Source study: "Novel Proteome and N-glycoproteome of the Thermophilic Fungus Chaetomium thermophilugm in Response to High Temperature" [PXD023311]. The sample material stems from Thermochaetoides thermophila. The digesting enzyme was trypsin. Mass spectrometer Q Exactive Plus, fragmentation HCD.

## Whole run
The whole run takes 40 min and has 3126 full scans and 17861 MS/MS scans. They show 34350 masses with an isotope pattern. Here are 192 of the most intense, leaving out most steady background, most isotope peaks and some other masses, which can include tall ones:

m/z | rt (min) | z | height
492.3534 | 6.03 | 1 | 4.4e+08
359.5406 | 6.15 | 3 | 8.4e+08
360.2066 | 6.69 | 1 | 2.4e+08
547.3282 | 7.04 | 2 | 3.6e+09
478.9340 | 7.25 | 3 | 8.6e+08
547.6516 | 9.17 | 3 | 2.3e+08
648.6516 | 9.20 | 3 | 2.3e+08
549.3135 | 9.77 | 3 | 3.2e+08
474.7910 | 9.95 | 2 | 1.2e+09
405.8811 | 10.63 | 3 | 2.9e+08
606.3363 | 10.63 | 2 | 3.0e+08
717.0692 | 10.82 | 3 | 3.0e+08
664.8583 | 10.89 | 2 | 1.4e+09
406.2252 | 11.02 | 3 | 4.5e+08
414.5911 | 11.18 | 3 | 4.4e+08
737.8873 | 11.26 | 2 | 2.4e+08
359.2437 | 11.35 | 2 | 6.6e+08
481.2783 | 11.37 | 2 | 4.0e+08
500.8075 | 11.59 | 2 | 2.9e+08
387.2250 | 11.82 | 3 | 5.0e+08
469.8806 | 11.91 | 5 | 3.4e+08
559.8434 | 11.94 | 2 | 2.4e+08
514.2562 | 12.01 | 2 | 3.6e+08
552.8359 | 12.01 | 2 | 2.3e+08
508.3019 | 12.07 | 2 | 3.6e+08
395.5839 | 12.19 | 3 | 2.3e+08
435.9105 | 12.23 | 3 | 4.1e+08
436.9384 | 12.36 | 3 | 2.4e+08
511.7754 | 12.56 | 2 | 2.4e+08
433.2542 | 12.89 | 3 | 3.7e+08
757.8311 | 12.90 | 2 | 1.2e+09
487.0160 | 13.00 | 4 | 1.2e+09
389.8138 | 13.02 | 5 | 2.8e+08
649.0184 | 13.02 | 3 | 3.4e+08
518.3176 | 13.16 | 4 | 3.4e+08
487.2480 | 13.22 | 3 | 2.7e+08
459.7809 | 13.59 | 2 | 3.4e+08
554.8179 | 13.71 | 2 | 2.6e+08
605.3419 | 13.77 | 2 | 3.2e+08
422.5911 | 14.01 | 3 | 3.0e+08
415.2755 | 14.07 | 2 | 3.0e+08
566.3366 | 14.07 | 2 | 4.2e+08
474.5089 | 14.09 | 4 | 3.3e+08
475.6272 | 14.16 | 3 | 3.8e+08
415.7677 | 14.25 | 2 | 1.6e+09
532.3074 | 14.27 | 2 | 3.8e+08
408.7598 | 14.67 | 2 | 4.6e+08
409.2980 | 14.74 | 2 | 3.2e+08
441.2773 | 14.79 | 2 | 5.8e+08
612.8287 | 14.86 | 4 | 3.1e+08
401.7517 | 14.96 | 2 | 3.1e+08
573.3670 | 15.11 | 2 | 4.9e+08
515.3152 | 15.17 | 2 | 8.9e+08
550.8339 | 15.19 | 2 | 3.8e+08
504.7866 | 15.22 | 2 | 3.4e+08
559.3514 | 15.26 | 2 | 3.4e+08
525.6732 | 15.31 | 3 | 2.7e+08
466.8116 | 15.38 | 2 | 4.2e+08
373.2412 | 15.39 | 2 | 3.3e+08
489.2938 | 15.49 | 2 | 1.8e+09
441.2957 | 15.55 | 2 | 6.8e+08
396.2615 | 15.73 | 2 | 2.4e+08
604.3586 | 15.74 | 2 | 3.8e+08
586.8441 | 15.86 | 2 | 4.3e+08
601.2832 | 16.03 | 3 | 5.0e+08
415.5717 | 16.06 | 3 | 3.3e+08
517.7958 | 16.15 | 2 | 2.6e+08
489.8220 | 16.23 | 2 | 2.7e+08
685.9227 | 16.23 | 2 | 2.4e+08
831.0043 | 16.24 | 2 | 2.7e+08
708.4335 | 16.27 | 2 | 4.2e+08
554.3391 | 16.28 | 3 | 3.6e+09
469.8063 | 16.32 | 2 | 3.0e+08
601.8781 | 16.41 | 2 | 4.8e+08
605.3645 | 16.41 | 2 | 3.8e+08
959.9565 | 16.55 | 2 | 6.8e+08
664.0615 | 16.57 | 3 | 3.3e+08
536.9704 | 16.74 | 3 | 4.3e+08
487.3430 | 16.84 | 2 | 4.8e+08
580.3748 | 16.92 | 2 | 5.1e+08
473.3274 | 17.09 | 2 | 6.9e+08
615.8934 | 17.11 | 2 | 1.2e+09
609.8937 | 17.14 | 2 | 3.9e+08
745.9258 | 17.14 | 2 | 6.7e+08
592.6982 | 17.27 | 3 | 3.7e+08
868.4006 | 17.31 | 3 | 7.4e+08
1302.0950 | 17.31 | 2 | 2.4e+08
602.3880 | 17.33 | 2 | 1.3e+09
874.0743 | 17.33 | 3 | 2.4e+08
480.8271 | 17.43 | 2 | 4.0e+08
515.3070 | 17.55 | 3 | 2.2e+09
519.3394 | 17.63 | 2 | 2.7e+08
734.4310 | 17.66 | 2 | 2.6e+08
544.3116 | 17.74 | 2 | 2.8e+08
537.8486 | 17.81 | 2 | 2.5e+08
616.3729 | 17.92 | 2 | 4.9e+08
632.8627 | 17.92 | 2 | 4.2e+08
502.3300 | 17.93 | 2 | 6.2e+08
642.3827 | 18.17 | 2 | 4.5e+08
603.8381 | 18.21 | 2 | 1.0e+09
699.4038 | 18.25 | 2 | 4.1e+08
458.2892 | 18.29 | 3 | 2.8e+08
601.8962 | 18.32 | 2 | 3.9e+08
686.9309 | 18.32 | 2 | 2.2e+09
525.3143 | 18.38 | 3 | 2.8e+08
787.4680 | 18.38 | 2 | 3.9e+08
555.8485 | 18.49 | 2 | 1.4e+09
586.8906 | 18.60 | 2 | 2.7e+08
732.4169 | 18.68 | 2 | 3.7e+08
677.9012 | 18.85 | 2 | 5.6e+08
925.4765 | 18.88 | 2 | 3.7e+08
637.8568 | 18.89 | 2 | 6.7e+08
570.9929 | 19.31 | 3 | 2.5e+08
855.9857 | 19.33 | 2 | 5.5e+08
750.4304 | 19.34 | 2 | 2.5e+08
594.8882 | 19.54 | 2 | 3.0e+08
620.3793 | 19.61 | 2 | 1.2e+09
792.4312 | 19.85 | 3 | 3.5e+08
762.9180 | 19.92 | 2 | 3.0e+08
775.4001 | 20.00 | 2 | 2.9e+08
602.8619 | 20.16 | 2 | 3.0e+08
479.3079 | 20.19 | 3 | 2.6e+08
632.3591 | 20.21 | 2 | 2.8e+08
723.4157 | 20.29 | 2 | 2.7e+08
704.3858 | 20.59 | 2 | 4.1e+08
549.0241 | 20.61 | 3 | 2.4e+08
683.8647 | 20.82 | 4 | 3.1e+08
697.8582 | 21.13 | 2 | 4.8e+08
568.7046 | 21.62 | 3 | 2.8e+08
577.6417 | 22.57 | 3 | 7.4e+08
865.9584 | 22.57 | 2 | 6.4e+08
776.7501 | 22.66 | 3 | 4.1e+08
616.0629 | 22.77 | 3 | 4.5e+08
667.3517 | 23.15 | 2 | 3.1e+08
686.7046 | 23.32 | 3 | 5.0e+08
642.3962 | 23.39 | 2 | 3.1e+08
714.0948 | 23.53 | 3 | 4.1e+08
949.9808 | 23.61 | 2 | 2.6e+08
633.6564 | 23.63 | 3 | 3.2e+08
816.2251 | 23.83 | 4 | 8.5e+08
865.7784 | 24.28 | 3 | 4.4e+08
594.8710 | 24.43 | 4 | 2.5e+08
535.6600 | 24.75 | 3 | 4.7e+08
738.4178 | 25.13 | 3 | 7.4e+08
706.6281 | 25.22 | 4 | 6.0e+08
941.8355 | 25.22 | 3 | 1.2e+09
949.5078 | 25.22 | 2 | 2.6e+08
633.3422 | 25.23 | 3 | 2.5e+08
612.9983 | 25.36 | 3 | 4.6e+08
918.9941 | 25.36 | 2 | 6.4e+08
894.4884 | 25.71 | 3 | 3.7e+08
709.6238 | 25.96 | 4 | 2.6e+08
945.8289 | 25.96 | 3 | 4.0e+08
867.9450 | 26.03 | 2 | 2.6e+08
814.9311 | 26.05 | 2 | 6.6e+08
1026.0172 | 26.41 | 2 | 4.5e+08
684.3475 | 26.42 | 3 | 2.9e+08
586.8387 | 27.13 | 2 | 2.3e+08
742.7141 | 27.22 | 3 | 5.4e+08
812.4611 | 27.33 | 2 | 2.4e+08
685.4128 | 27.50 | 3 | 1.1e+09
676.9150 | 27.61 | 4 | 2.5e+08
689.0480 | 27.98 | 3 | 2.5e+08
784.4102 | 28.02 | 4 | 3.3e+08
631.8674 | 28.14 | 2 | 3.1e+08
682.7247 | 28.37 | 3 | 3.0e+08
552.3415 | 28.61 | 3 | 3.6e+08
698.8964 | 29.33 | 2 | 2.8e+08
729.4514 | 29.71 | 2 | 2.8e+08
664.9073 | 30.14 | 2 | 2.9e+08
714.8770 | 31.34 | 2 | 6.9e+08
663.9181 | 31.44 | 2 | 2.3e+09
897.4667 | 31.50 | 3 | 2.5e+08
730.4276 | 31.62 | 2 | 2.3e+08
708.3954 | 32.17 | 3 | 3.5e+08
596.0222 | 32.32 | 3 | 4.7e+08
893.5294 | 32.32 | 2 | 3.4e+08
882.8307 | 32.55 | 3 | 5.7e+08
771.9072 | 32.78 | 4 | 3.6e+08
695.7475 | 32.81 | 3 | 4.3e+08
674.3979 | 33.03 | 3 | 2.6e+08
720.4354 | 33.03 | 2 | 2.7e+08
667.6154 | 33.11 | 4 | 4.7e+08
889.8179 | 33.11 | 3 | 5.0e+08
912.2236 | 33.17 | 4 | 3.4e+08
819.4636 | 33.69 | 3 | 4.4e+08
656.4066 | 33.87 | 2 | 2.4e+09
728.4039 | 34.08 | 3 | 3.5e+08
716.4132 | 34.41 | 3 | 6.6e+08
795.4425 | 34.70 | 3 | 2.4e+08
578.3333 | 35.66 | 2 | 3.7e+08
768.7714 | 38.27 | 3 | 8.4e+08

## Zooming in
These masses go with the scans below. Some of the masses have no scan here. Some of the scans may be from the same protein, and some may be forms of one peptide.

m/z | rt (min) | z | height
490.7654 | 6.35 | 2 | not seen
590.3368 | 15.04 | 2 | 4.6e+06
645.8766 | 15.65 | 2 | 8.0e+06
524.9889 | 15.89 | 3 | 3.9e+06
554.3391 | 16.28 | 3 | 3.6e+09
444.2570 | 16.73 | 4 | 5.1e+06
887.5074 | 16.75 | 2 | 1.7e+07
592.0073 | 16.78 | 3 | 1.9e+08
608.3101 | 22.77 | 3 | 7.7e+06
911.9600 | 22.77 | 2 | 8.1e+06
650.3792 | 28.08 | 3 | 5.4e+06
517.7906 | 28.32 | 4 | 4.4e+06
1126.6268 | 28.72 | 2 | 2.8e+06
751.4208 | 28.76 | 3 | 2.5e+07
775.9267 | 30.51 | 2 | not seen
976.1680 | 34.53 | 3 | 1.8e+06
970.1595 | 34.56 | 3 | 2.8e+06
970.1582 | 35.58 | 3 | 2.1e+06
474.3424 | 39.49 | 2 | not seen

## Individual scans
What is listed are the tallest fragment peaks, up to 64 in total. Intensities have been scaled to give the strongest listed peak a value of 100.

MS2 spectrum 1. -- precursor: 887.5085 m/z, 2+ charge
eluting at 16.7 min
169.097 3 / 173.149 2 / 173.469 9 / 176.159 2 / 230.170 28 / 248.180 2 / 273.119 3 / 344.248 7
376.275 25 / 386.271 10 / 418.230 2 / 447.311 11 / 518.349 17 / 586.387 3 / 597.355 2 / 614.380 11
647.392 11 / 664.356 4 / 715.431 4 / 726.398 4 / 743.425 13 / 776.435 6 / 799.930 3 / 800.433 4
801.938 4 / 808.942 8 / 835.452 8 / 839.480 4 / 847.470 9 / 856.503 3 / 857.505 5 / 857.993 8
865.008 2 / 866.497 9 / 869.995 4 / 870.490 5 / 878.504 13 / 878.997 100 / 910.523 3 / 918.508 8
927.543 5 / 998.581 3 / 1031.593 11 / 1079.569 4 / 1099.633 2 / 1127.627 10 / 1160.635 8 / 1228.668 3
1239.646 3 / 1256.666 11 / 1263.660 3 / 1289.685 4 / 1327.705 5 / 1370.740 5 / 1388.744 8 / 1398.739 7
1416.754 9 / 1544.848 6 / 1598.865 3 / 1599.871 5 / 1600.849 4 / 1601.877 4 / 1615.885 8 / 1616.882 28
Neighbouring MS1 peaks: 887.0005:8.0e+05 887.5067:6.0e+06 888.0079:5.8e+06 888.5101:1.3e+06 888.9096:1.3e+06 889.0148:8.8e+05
Marked peaks:
intact tag 230.170
y1 376.275
b1 386.271
y2 447.311
y3 518.349
a3 586.387
b3-NH3 597.355
b3 614.380
y4 647.392
b10^2 664.356
a4 715.431
b4-NH3 726.398
b4 743.425
y5 776.435
b5-NH3 839.480
y6 847.470
b5 856.503
precursor-H2O^2 878.504
precursor-NH3^2 878.997
b6-NH3 910.523
y7 918.508
b6 927.543
b7 998.581
y8 1031.593
a8 1099.633
b8 1127.627
y9 1160.635
a9 1228.668
b9-NH3 1239.646
b9 1256.666
y10 1289.685
b10 1327.705
y11-H2O 1370.740
y11 1388.744
b11 1398.739
Peptide candidates:
1. (tmt)-RVEELAAEEAAK(tmt) (prob. 99%)
Source protein: Small glutamine-rich tetratricopeptide repeat-containing protein 2-like protein (CTHT_0031300, G0S4K2, Chaetomium thermophilum)

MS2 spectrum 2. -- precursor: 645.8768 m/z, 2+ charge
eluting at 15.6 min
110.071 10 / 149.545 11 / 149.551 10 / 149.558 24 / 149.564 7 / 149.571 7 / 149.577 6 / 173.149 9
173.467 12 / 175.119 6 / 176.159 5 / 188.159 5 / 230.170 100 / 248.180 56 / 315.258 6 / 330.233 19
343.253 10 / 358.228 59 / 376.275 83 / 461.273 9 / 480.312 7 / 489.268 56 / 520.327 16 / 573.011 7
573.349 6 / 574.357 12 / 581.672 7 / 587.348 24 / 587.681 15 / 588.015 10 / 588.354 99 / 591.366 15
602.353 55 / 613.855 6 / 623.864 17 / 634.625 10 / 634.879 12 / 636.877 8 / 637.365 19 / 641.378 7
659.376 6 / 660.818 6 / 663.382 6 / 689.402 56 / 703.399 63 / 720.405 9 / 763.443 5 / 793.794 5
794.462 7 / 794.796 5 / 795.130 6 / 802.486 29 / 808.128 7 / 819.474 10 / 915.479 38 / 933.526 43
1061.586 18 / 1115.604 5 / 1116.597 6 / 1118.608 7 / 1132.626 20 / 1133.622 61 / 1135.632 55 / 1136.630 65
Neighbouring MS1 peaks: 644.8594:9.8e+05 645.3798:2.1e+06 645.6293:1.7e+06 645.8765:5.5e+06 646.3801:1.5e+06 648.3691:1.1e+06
Marked peaks:
intact tag 230.170
a1 330.233
b1 358.228
y1 376.275
a2 461.273
b2 489.268
a3 574.357
y3 588.354
b3 602.353
precursor-H2O^2 636.877
precursor-NH3^2 637.365
y4 689.402
b4 703.399
y5 802.486
b6 915.479
y6 933.526
Peptide candidates:
1. (tmt)-QMITPDK(tmt) (prob. 95%)
Source protein: NmrA-like domain-containing protein (CTHT_0062230, G0SE31, Chaetomium thermophilum)

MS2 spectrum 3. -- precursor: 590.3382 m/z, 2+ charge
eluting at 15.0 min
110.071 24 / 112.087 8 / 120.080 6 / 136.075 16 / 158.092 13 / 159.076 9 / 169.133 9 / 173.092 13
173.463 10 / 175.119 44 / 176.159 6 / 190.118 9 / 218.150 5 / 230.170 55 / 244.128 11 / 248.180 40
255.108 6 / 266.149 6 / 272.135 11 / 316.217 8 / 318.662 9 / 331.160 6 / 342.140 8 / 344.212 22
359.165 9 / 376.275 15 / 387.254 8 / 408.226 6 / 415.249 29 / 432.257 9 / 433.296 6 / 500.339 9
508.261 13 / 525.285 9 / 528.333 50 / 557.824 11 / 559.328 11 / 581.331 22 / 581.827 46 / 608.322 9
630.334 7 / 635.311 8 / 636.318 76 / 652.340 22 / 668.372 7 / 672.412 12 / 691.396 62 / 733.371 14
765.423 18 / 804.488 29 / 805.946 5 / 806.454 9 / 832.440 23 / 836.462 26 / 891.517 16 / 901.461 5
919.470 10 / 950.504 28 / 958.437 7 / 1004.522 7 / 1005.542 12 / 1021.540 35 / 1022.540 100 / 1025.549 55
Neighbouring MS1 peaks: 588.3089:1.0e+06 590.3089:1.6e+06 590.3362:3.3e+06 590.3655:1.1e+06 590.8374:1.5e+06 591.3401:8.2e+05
Marked peaks:
imm(R-NH3) 112.087
imm(Y) 136.075
y1-NH3 158.092
y1 175.119
intact tag 230.170
y2-NH3 272.135
a1 316.217
b1 344.212
y3-NH3 359.165
a2 387.254
b2 415.249
a3 500.339
b3 528.333
precursor-H2O^2 581.331
precursor-NH3^2 581.827
y5-NH3 635.311
y5 652.340
b4 691.396
y6 765.423
y7 836.462
b6 891.517
Peptide candidates:
1. (tmt)-NAIYLSNR (prob. 99%)
Source protein: Small glutamine-rich tetratricopeptide repeat-containing protein 2-like protein (CTHT_0031300, G0S4K2, Chaetomium thermophilum)

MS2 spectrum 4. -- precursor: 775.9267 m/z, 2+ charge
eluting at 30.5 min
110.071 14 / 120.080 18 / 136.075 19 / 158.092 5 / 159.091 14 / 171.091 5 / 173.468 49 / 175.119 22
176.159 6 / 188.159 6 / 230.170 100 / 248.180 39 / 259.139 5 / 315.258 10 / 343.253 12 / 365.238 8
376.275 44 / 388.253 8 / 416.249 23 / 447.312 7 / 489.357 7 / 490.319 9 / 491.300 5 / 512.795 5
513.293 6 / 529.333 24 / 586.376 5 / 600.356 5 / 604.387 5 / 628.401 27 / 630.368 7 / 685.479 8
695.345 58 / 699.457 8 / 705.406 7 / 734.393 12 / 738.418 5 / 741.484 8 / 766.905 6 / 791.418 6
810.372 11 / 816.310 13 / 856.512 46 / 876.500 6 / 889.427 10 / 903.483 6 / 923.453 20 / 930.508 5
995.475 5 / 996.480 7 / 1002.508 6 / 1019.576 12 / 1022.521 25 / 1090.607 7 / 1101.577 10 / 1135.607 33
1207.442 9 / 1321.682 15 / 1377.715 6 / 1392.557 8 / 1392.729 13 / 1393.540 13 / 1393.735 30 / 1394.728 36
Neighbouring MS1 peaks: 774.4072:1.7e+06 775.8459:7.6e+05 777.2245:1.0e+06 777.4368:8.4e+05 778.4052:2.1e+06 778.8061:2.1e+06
Marked peaks:
imm(Y) 136.075
y1-NH3 158.092
imm(W) 159.091
y1 175.119
intact tag 230.170
y2-NH3 259.139
a1 388.253
b1 416.249
b2 529.333
b3 628.401
y6 695.345
b4 741.484
y7 810.372
b5 856.512
y8 923.453
b6 1019.576
y9 1022.521
b7 1090.607
y10 1135.607
Peptide candidates:
1. (tmt)-WLVIDYAGQTR (prob. 99%)
Source protein: DAGKc domain-containing protein (CTHT_0031500, G0S4M1, Chaetomium thermophilum)

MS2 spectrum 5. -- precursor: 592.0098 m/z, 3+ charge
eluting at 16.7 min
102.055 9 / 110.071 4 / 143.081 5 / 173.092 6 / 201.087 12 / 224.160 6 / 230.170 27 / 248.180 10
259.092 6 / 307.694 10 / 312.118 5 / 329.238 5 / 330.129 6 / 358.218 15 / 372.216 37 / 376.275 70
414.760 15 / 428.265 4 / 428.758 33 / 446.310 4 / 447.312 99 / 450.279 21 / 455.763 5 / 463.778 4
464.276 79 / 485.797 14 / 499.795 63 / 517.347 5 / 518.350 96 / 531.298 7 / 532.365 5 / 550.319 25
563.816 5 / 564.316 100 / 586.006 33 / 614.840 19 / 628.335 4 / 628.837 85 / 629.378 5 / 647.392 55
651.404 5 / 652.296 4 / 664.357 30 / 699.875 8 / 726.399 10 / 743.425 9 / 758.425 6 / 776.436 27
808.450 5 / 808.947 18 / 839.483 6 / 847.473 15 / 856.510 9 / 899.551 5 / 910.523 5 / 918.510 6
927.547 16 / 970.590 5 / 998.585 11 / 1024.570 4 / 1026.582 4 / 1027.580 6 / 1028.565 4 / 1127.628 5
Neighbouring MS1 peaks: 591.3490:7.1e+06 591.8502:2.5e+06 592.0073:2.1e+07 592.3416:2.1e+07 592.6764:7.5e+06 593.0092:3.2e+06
Same neutral mass as scan 1, in a different charge state and at about the same time. Shared peaks include that scan's b10^2, y1, y2, y3, y4, y5, y6 and y7.
Marked peaks:
imm(E) 102.055
int. AA 143.081
int. AE-CO 173.092
int. AE 201.087
y2^2 224.160
intact tag 230.170
int. EE 259.092
b3^2 307.694
int. AEE-H2O 312.118
int. AEE 330.129
b4^2 372.216
y1 376.275
b5^2 428.758
y2 447.312
b6-NH3^2 455.763
b6^2 464.276
b7^2 499.795
y3 518.350
b8^2 564.316
precursor-H2O^3 586.006
b9^2 628.837
y4-H2O 629.378
y4 647.392
b10^2 664.357
b11^2 699.875
b4-NH3 726.399
b4 743.425
y5-H2O 758.425
y5 776.436
b5-NH3 839.483
y6 847.473
b5 856.510
a6 899.551
b6-NH3 910.523
y7 918.510
b6 927.547
a7 970.590
b7 998.585
b8 1127.628
Peptide candidates:
1. (tmt)-RVEELAAEEAAK(tmt) (prob. 99%)
Source protein: Small glutamine-rich tetratricopeptide repeat-containing protein 2-like protein (CTHT_0031300, G0S4K2, Chaetomium thermophilum)

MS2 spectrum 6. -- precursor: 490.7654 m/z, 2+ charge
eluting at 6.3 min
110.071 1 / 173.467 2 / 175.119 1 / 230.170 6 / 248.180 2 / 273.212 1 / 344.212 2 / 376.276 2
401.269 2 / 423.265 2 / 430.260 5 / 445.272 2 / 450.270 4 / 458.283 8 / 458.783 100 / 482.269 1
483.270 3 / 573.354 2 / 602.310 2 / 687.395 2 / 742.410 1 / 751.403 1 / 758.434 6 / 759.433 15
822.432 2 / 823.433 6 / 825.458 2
Marked peaks:
y1 175.119
intact tag 230.170
Peptide candidates:
1. (tmt)-SDTVSSR (prob. 25%)
2. anything else (prob. 75%)
Source protein: Protein BZZ1 (CTHT_0052420, G0SDN6, Chaetomium thermophilum), if the peptide is right

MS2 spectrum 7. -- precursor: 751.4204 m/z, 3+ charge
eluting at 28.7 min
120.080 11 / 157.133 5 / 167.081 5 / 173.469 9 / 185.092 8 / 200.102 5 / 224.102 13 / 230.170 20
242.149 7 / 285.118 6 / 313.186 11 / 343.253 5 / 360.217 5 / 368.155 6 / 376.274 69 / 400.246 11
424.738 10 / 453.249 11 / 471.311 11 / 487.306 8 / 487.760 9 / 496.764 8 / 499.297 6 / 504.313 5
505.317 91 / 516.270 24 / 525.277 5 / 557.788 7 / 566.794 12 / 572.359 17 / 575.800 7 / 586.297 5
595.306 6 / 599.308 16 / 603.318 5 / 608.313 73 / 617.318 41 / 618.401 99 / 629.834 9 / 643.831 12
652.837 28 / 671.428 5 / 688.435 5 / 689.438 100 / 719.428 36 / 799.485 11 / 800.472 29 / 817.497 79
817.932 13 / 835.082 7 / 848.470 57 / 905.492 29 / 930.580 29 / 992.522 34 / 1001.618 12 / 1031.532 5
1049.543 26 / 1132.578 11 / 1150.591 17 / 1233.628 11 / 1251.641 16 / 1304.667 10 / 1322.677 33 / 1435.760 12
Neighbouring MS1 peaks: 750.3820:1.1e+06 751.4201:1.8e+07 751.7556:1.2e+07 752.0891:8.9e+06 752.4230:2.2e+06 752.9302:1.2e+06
Marked peaks:
imm(F) 120.080
int. QA 200.102
intact tag 230.170
int. IQ 242.149
int. AIQ 313.186
b1 343.253
y1 376.274
y5-H2O^2 400.246
b2 471.311
y2-H2O 487.306
y2 505.317
b3 572.359
y3 618.401
y4-H2O 671.428
y4 689.438
b4 719.428
y5-H2O 799.485
y5-NH3 800.472
y5 817.497
b5 848.470
b6 905.492
y6 930.580
b7 992.522
y7 1001.618
b8-H2O 1031.532
b8 1049.543
b9-H2O 1132.578
b9 1150.591
b10-H2O 1233.628
b10 1251.641
b11-H2O 1304.667
b11 1322.677
b12 1435.760
Peptide candidates:
1. (tmt)-IQTFEGSGTTAIQALEK(tmt) (prob. 99%)
Source protein: DNA-directed RNA polymerase-like protein (CTHT_0023150, G0S4Q4, Chaetomium thermophilum)

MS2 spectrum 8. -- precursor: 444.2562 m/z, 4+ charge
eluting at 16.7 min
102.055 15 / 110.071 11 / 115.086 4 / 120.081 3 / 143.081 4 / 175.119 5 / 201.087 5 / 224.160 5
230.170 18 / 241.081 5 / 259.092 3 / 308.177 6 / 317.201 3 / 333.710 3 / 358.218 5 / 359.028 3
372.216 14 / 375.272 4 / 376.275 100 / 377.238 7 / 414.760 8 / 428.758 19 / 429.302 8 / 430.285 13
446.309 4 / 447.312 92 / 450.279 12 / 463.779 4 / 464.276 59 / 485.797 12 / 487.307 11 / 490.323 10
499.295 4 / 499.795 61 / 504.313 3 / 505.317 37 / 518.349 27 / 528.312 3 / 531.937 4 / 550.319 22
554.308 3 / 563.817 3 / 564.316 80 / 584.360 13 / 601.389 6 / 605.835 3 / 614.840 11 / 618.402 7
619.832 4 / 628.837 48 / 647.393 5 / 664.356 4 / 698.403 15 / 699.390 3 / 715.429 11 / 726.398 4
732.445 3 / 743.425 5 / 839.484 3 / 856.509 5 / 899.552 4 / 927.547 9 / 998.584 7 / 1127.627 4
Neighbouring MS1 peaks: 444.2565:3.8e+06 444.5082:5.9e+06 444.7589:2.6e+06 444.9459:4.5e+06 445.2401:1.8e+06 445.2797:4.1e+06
Same neutral mass as scan 1, in a different charge state and at about the same time. Shared peaks include scan 1's b6, b7, b8, b10^2, y1, y2, y3 and y4.
Marked peaks:
imm(E) 102.055
int. AA-CO 115.086
int. AA 143.081
int. AE 201.087
y2^2 224.160
intact tag 230.170
int. EE-H2O 241.081
int. EE 259.092
b4^2 372.216
y1 376.275
b5^2 428.758
y2-H2O 429.302
y2-NH3 430.285
y2 447.312
b6^2 464.276
b7^2 499.795
y3 518.349
b8^2 564.316
b9-H2O^2 619.832
b9^2 628.837
y4 647.393
b10^2 664.356
a4 715.429
b4-NH3 726.398
b4 743.425
b5-NH3 839.484
b5 856.509
a6 899.552
b6 927.547
b7 998.584
b8 1127.627
Peptide candidates:
1. (tmt)-RVEELAAEEAAK(tmt) (prob. 99%)
Source protein: Small glutamine-rich tetratricopeptide repeat-containing protein 2-like protein (CTHT_0031300, G0S4K2, Chaetomium thermophilum)

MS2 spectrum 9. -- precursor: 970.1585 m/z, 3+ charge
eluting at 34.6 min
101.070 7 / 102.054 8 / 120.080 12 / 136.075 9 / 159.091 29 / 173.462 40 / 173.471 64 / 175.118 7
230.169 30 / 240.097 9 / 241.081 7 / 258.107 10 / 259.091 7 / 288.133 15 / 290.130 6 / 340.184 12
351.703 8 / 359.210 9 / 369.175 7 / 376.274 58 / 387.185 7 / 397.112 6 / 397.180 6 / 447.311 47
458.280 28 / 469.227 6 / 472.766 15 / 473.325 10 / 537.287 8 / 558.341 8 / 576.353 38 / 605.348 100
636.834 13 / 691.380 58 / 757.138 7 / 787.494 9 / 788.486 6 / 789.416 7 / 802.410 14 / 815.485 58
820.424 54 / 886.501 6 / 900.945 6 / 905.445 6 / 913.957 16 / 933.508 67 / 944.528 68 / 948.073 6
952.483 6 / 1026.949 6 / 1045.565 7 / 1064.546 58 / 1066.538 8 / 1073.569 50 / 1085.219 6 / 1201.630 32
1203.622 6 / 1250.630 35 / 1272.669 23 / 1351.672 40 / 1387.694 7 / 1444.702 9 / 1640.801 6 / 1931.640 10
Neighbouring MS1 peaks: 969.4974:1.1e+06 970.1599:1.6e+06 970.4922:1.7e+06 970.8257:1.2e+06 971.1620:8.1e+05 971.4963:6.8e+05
Marked peaks:
imm(Q) 101.070
imm(E) 102.054
imm(F) 120.080
imm(W) 159.091
intact tag 230.169
int. EQ-H2O 240.097
int. EE-H2O 241.081
int. EQ 258.107
int. EE 259.091
int. TW 288.133
int. PLE 340.184
b1 359.210
y1 376.274
int. N(deam)GLT 387.185
y2 447.311
b2 458.280
int. PLEE 469.227
y3-H2O 558.341
y3 576.353
b3 605.348
y4 691.380
a5 787.494
y5-H2O 802.410
b5 815.485
y5 820.424
y6 933.508
b6 944.528
y7 1064.546
b7 1073.569
b8 1201.630
y8 1250.630
b9 1272.669
y9 1351.672
b10 1387.694
b11 1444.702
Peptide candidates:
1. (tmt)-EVFPLEEQAN(deam)GLTWMLEDEAK(tmt) (prob. 98%)
Source protein: NmrA-like domain-containing protein (CTHT_0062230, G0SE31, Chaetomium thermophilum)

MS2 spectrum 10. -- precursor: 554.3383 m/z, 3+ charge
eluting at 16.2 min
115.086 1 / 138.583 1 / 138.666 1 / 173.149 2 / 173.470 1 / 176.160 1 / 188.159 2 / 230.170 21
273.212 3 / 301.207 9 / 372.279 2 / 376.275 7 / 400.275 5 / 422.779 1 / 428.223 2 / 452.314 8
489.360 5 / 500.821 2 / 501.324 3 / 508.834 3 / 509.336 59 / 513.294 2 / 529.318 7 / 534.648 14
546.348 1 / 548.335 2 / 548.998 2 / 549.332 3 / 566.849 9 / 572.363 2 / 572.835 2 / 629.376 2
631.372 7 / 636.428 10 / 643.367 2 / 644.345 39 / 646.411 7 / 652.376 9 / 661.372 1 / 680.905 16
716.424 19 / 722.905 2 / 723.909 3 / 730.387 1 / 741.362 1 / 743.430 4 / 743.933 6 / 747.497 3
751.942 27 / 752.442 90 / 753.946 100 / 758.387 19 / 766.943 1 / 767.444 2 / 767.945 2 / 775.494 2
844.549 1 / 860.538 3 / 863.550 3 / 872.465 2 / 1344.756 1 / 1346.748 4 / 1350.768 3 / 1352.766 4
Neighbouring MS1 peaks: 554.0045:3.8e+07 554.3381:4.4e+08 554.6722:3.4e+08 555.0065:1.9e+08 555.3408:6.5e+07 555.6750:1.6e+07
Marked peaks: none
Peptide candidates: unknown

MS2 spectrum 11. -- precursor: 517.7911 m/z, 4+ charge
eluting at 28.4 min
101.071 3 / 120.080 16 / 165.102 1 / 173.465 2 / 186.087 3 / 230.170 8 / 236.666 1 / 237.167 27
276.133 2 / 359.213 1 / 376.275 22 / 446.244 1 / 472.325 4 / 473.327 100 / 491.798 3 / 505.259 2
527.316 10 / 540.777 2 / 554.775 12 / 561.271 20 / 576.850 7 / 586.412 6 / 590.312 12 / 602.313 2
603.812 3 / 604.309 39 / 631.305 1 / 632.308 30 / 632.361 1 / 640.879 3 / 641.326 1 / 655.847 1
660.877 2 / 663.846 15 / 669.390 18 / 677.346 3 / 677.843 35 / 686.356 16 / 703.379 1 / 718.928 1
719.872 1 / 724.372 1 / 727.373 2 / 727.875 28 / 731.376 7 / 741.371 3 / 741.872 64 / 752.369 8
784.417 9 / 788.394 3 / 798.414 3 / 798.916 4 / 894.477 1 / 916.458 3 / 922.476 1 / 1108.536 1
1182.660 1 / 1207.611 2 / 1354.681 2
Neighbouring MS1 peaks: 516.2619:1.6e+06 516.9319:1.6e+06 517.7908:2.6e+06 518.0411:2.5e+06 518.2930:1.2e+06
Marked peaks: none
Peptide candidates: none found

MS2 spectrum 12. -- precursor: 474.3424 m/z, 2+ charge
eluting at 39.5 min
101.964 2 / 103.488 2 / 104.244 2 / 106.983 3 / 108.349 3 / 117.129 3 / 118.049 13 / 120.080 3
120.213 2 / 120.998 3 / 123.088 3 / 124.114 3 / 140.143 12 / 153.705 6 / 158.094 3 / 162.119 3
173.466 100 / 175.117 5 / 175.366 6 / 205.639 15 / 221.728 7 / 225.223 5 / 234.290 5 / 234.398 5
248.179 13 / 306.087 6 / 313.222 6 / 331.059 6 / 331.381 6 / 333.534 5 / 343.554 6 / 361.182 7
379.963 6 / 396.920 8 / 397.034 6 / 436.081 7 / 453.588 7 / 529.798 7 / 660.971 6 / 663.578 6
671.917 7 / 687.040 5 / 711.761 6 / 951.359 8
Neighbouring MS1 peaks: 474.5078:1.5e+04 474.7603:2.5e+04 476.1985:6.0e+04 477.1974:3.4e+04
Marked peaks: none
Peptide candidates: none found

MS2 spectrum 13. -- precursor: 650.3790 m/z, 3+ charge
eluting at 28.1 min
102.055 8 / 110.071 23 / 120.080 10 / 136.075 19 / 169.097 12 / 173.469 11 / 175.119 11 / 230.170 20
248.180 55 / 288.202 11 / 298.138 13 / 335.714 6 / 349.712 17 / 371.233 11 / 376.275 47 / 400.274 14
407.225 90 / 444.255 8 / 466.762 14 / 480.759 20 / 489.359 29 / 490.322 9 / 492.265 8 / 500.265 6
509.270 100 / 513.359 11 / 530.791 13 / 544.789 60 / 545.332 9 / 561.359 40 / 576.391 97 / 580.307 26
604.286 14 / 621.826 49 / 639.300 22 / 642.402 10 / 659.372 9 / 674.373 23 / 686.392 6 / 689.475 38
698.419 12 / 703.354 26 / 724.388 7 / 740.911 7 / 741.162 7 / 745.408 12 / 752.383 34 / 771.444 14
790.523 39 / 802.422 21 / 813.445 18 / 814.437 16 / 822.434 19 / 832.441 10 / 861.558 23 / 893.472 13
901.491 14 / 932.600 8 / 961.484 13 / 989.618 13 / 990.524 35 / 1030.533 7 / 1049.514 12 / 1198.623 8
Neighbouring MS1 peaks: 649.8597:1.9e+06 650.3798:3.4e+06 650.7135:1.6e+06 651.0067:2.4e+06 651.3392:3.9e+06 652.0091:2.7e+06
Marked peaks:
imm(H) 110.071
imm(F) 120.080
intact tag 230.170
b4^2 349.712
y1 376.275
b5^2 407.225
b6^2 480.759
y2 489.359
b2 490.322
b7-H2O^2 500.265
b7^2 509.270
b8^2 544.789
b3 561.359
y3 576.391
b9^2 580.307
b10-H2O^2 621.826
y4 689.475
b4 698.419
y5 790.523
b5 813.445
y6 861.558
y7 932.600
y8 989.618
Peptide candidates:
1. (tmt)-LFAHDFGAATISIK(tmt) (prob. 99%)
Source protein: Secreted protein (CTHT_0049140, G0SB73, Chaetomium thermophilum)
Apparently also in the isolation window: (tmt)-MLAEASEPAYLEEIR, 3+, precursor 651.01. Ions: y1 175.119, y2 288.202, b3 545.332, y5 659.372, b4 674.373, b5 745.408, y6 822.434, b6 832.441, y7 893.472, b7 961.484, y8 990.524

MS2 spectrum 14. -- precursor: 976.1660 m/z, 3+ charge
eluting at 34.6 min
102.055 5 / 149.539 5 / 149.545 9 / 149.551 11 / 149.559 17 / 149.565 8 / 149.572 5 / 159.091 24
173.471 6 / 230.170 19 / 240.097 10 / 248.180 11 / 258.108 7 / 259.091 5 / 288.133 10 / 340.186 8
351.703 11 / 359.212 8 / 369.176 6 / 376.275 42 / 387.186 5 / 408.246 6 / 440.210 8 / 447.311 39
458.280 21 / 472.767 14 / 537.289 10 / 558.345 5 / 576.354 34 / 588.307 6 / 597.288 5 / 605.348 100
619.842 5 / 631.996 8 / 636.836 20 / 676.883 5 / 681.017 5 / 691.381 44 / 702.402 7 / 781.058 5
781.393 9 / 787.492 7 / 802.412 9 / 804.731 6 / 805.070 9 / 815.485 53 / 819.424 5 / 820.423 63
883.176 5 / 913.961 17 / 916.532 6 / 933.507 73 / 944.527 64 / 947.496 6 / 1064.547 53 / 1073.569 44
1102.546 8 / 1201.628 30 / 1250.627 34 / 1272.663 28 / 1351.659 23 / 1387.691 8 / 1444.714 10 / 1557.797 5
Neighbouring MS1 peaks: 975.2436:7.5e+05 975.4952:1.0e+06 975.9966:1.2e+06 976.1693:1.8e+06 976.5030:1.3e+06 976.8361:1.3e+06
Marked peaks:
imm(E) 102.055
imm(W) 159.091
intact tag 230.170
int. EQ-H2O 240.097
int. EQ 258.108
int. EE 259.091
int. TW 288.133
int. PLE 340.186
b1 359.212
y1 376.275
int. N(deam)GLT 387.186
y2 447.311
b2 458.280
y3-H2O 558.345
y3 576.354
int. PLEEQ 597.288
b3 605.348
y4 691.381
b4 702.402
a5 787.492
y5-H2O 802.412
b5 815.485
y5 820.423
a6 916.532
y6 933.507
b6 944.527
b7 1073.569
b8 1201.628
b9 1272.663
b10 1387.691
b11 1444.714
b12 1557.797
Peptide candidates:
1. (tmt)-EVFPLEEQAN(deam)GLTWM(ox)LEDEAK(tmt) isolated at M+2 (prob. 65%)
2. (tmt)-EVFPLEEQANGLTW(ox)MLEDEAK(tmt) isolated at M+3 (prob. 20%)
3. anything else (prob. 15%)
Source protein: NmrA-like domain-containing protein (CTHT_0062230, G0SE31, Chaetomium thermophilum)

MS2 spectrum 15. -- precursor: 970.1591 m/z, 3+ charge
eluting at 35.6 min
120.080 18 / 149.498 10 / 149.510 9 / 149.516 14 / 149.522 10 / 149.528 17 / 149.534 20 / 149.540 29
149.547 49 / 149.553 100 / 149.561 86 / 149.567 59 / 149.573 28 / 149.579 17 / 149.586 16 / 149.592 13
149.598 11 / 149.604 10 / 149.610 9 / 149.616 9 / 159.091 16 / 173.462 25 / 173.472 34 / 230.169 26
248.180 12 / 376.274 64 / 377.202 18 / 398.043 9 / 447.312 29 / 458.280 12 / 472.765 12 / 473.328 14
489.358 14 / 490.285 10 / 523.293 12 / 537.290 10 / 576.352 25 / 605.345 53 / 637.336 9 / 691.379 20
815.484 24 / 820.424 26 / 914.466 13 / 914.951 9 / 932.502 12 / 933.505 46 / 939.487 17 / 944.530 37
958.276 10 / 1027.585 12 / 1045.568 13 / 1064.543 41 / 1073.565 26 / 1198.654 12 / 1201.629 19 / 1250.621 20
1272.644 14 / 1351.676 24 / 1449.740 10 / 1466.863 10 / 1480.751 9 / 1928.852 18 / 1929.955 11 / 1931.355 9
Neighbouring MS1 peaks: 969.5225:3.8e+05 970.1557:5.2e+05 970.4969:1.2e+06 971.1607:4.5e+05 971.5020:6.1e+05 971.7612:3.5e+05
The same precursor as scan 9. Recurring here: scan 9's y2, y3, y4, y5, y6, y7, y8 and y9.
Marked peaks:
imm(F) 120.080
imm(W) 159.091
intact tag 230.169
y1 376.274
y2 447.312
b2 458.280
y3 576.352
b3 605.345
y4 691.379
b5 815.484
y5 820.424
y6 933.505
b6 944.530
a7 1045.568
y7 1064.543
b7 1073.565
b8 1201.629
y8 1250.621
y9 1351.676
Peptide candidates:
1. (tmt)-EVFPLEEQAN(deam)GLTWMLEDEAK(tmt) (prob. 85%)
2. anything else (prob. 15%)
Source protein: NmrA-like domain-containing protein (CTHT_0062230, G0SE31, Chaetomium thermophilum)

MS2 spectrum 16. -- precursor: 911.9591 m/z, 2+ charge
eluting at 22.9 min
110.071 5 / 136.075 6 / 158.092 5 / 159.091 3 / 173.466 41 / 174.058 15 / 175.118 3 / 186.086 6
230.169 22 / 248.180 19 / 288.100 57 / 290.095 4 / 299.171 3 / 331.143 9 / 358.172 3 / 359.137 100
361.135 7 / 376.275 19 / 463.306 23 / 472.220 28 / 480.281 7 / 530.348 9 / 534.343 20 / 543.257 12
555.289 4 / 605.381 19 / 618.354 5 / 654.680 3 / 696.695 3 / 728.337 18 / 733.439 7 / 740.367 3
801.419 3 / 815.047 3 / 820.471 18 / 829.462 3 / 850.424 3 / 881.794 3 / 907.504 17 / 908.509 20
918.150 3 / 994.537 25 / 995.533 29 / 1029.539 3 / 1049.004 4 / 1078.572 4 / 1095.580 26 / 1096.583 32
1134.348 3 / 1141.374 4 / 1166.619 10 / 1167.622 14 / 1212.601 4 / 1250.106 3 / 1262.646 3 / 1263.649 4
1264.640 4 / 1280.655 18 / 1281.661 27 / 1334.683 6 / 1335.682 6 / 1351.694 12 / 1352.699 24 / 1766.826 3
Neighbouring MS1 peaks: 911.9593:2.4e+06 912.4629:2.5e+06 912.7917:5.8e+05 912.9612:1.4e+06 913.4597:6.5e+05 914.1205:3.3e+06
Marked peaks:
int. NA-CO 158.092
b1 174.058
int. NA 186.086
intact tag 230.169
b2 288.100
int. NAL 299.171
a3 331.143
int. ANAT 358.172
b3 359.137
y1 376.275
y2 463.306
b4 472.220
y3 534.343
b5 543.257
y4 605.381
b7 728.337
y5 733.439
y6 820.471
y7 907.504
y8 994.537
y8 M+1 995.533
y9 1095.580
y9 M+1 1096.583
y10 1166.619
y10 M+1 1167.622
y11-H2O 1262.646
y11-H2O M+1 1263.649
y11 1280.655
y11 M+1 1281.661
y12 1351.694
Peptide candidates:
1. (ac)-MNALANATSSSQAASK(tmt) (prob. 99%)
Source protein: adenine phosphoribosyltransferase (CTHT_0058720, G0SCX6, Chaetomium thermophilum)

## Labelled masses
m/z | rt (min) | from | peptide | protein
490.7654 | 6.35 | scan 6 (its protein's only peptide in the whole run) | (tmt)-SDTVSSR (only a guess) | Protein BZZ1 (G0SDN6), if the peptide is right (rests on one peptide)
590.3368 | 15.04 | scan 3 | (tmt)-NAIYLSNR | Small glutamine-rich tetratricopeptide repeat-containing protein 2-like protein (G0S4K2)
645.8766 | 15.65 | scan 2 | (tmt)-QMITPDK(tmt) | NmrA-like domain-containing protein (G0SE31)
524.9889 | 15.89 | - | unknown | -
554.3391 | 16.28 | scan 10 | unknown | -
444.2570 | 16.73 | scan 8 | (tmt)-RVEELAAEEAAK(tmt) | Small glutamine-rich tetratricopeptide repeat-containing protein 2-like protein (G0S4K2)
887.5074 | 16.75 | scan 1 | (tmt)-RVEELAAEEAAK(tmt) | Small glutamine-rich tetratricopeptide repeat-containing protein 2-like protein (G0S4K2)
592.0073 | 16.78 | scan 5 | (tmt)-RVEELAAEEAAK(tmt) | Small glutamine-rich tetratricopeptide repeat-containing protein 2-like protein (G0S4K2)
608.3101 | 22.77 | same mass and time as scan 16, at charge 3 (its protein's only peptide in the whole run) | (ac)-MNALANATSSSQAASK(tmt) | adenine phosphoribosyltransferase (G0SCX6) (rests on one peptide)
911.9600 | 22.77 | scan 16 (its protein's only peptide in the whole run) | (ac)-MNALANATSSSQAASK(tmt) | adenine phosphoribosyltransferase (G0SCX6) (rests on one peptide)
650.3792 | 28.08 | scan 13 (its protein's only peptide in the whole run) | (tmt)-LFAHDFGAATISIK(tmt) | Secreted protein (G0SB73) (rests on one peptide)
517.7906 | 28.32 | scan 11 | unknown | -
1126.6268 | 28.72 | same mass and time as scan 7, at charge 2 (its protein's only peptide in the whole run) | (tmt)-IQTFEGSGTTAIQALEK(tmt) | DNA-directed RNA polymerase-like protein (G0S4Q4) (rests on one peptide)
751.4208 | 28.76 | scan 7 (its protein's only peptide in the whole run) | (tmt)-IQTFEGSGTTAIQALEK(tmt) | DNA-directed RNA polymerase-like protein (G0S4Q4) (rests on one peptide)
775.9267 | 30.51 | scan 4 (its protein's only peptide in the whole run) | (tmt)-WLVIDYAGQTR | DAGKc domain-containing protein (G0S4M1) (rests on one peptide)
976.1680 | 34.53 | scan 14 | (tmt)-EVFPLEEQAN(deam)GLTWM(ox)LEDEAK(tmt) isolated at M+2 (modification uncertain) | NmrA-like domain-containing protein (G0SE31)
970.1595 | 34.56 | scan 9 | (tmt)-EVFPLEEQAN(deam)GLTWMLEDEAK(tmt) | NmrA-like domain-containing protein (G0SE31)
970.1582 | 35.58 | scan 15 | (tmt)-EVFPLEEQAN(deam)GLTWMLEDEAK(tmt) | NmrA-like domain-containing protein (G0SE31)
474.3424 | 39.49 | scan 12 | unknown | -

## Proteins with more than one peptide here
- Scans 1, 3, 5 and 8: 2 peptides of Small glutamine-rich tetratricopeptide repeat-containing protein 2-like protein (CTHT_0031300, G0S4K2, Chaetomium thermophilum). These scans cover residues 144-151 and 227-238 of its 356 residues.
- Scans 2, 9, 14 and 15: 2 peptides of NmrA-like domain-containing protein (CTHT_0062230, G0SE31, Chaetomium thermophilum). These scans cover residues 9-15 and 354-374 of its 440 residues.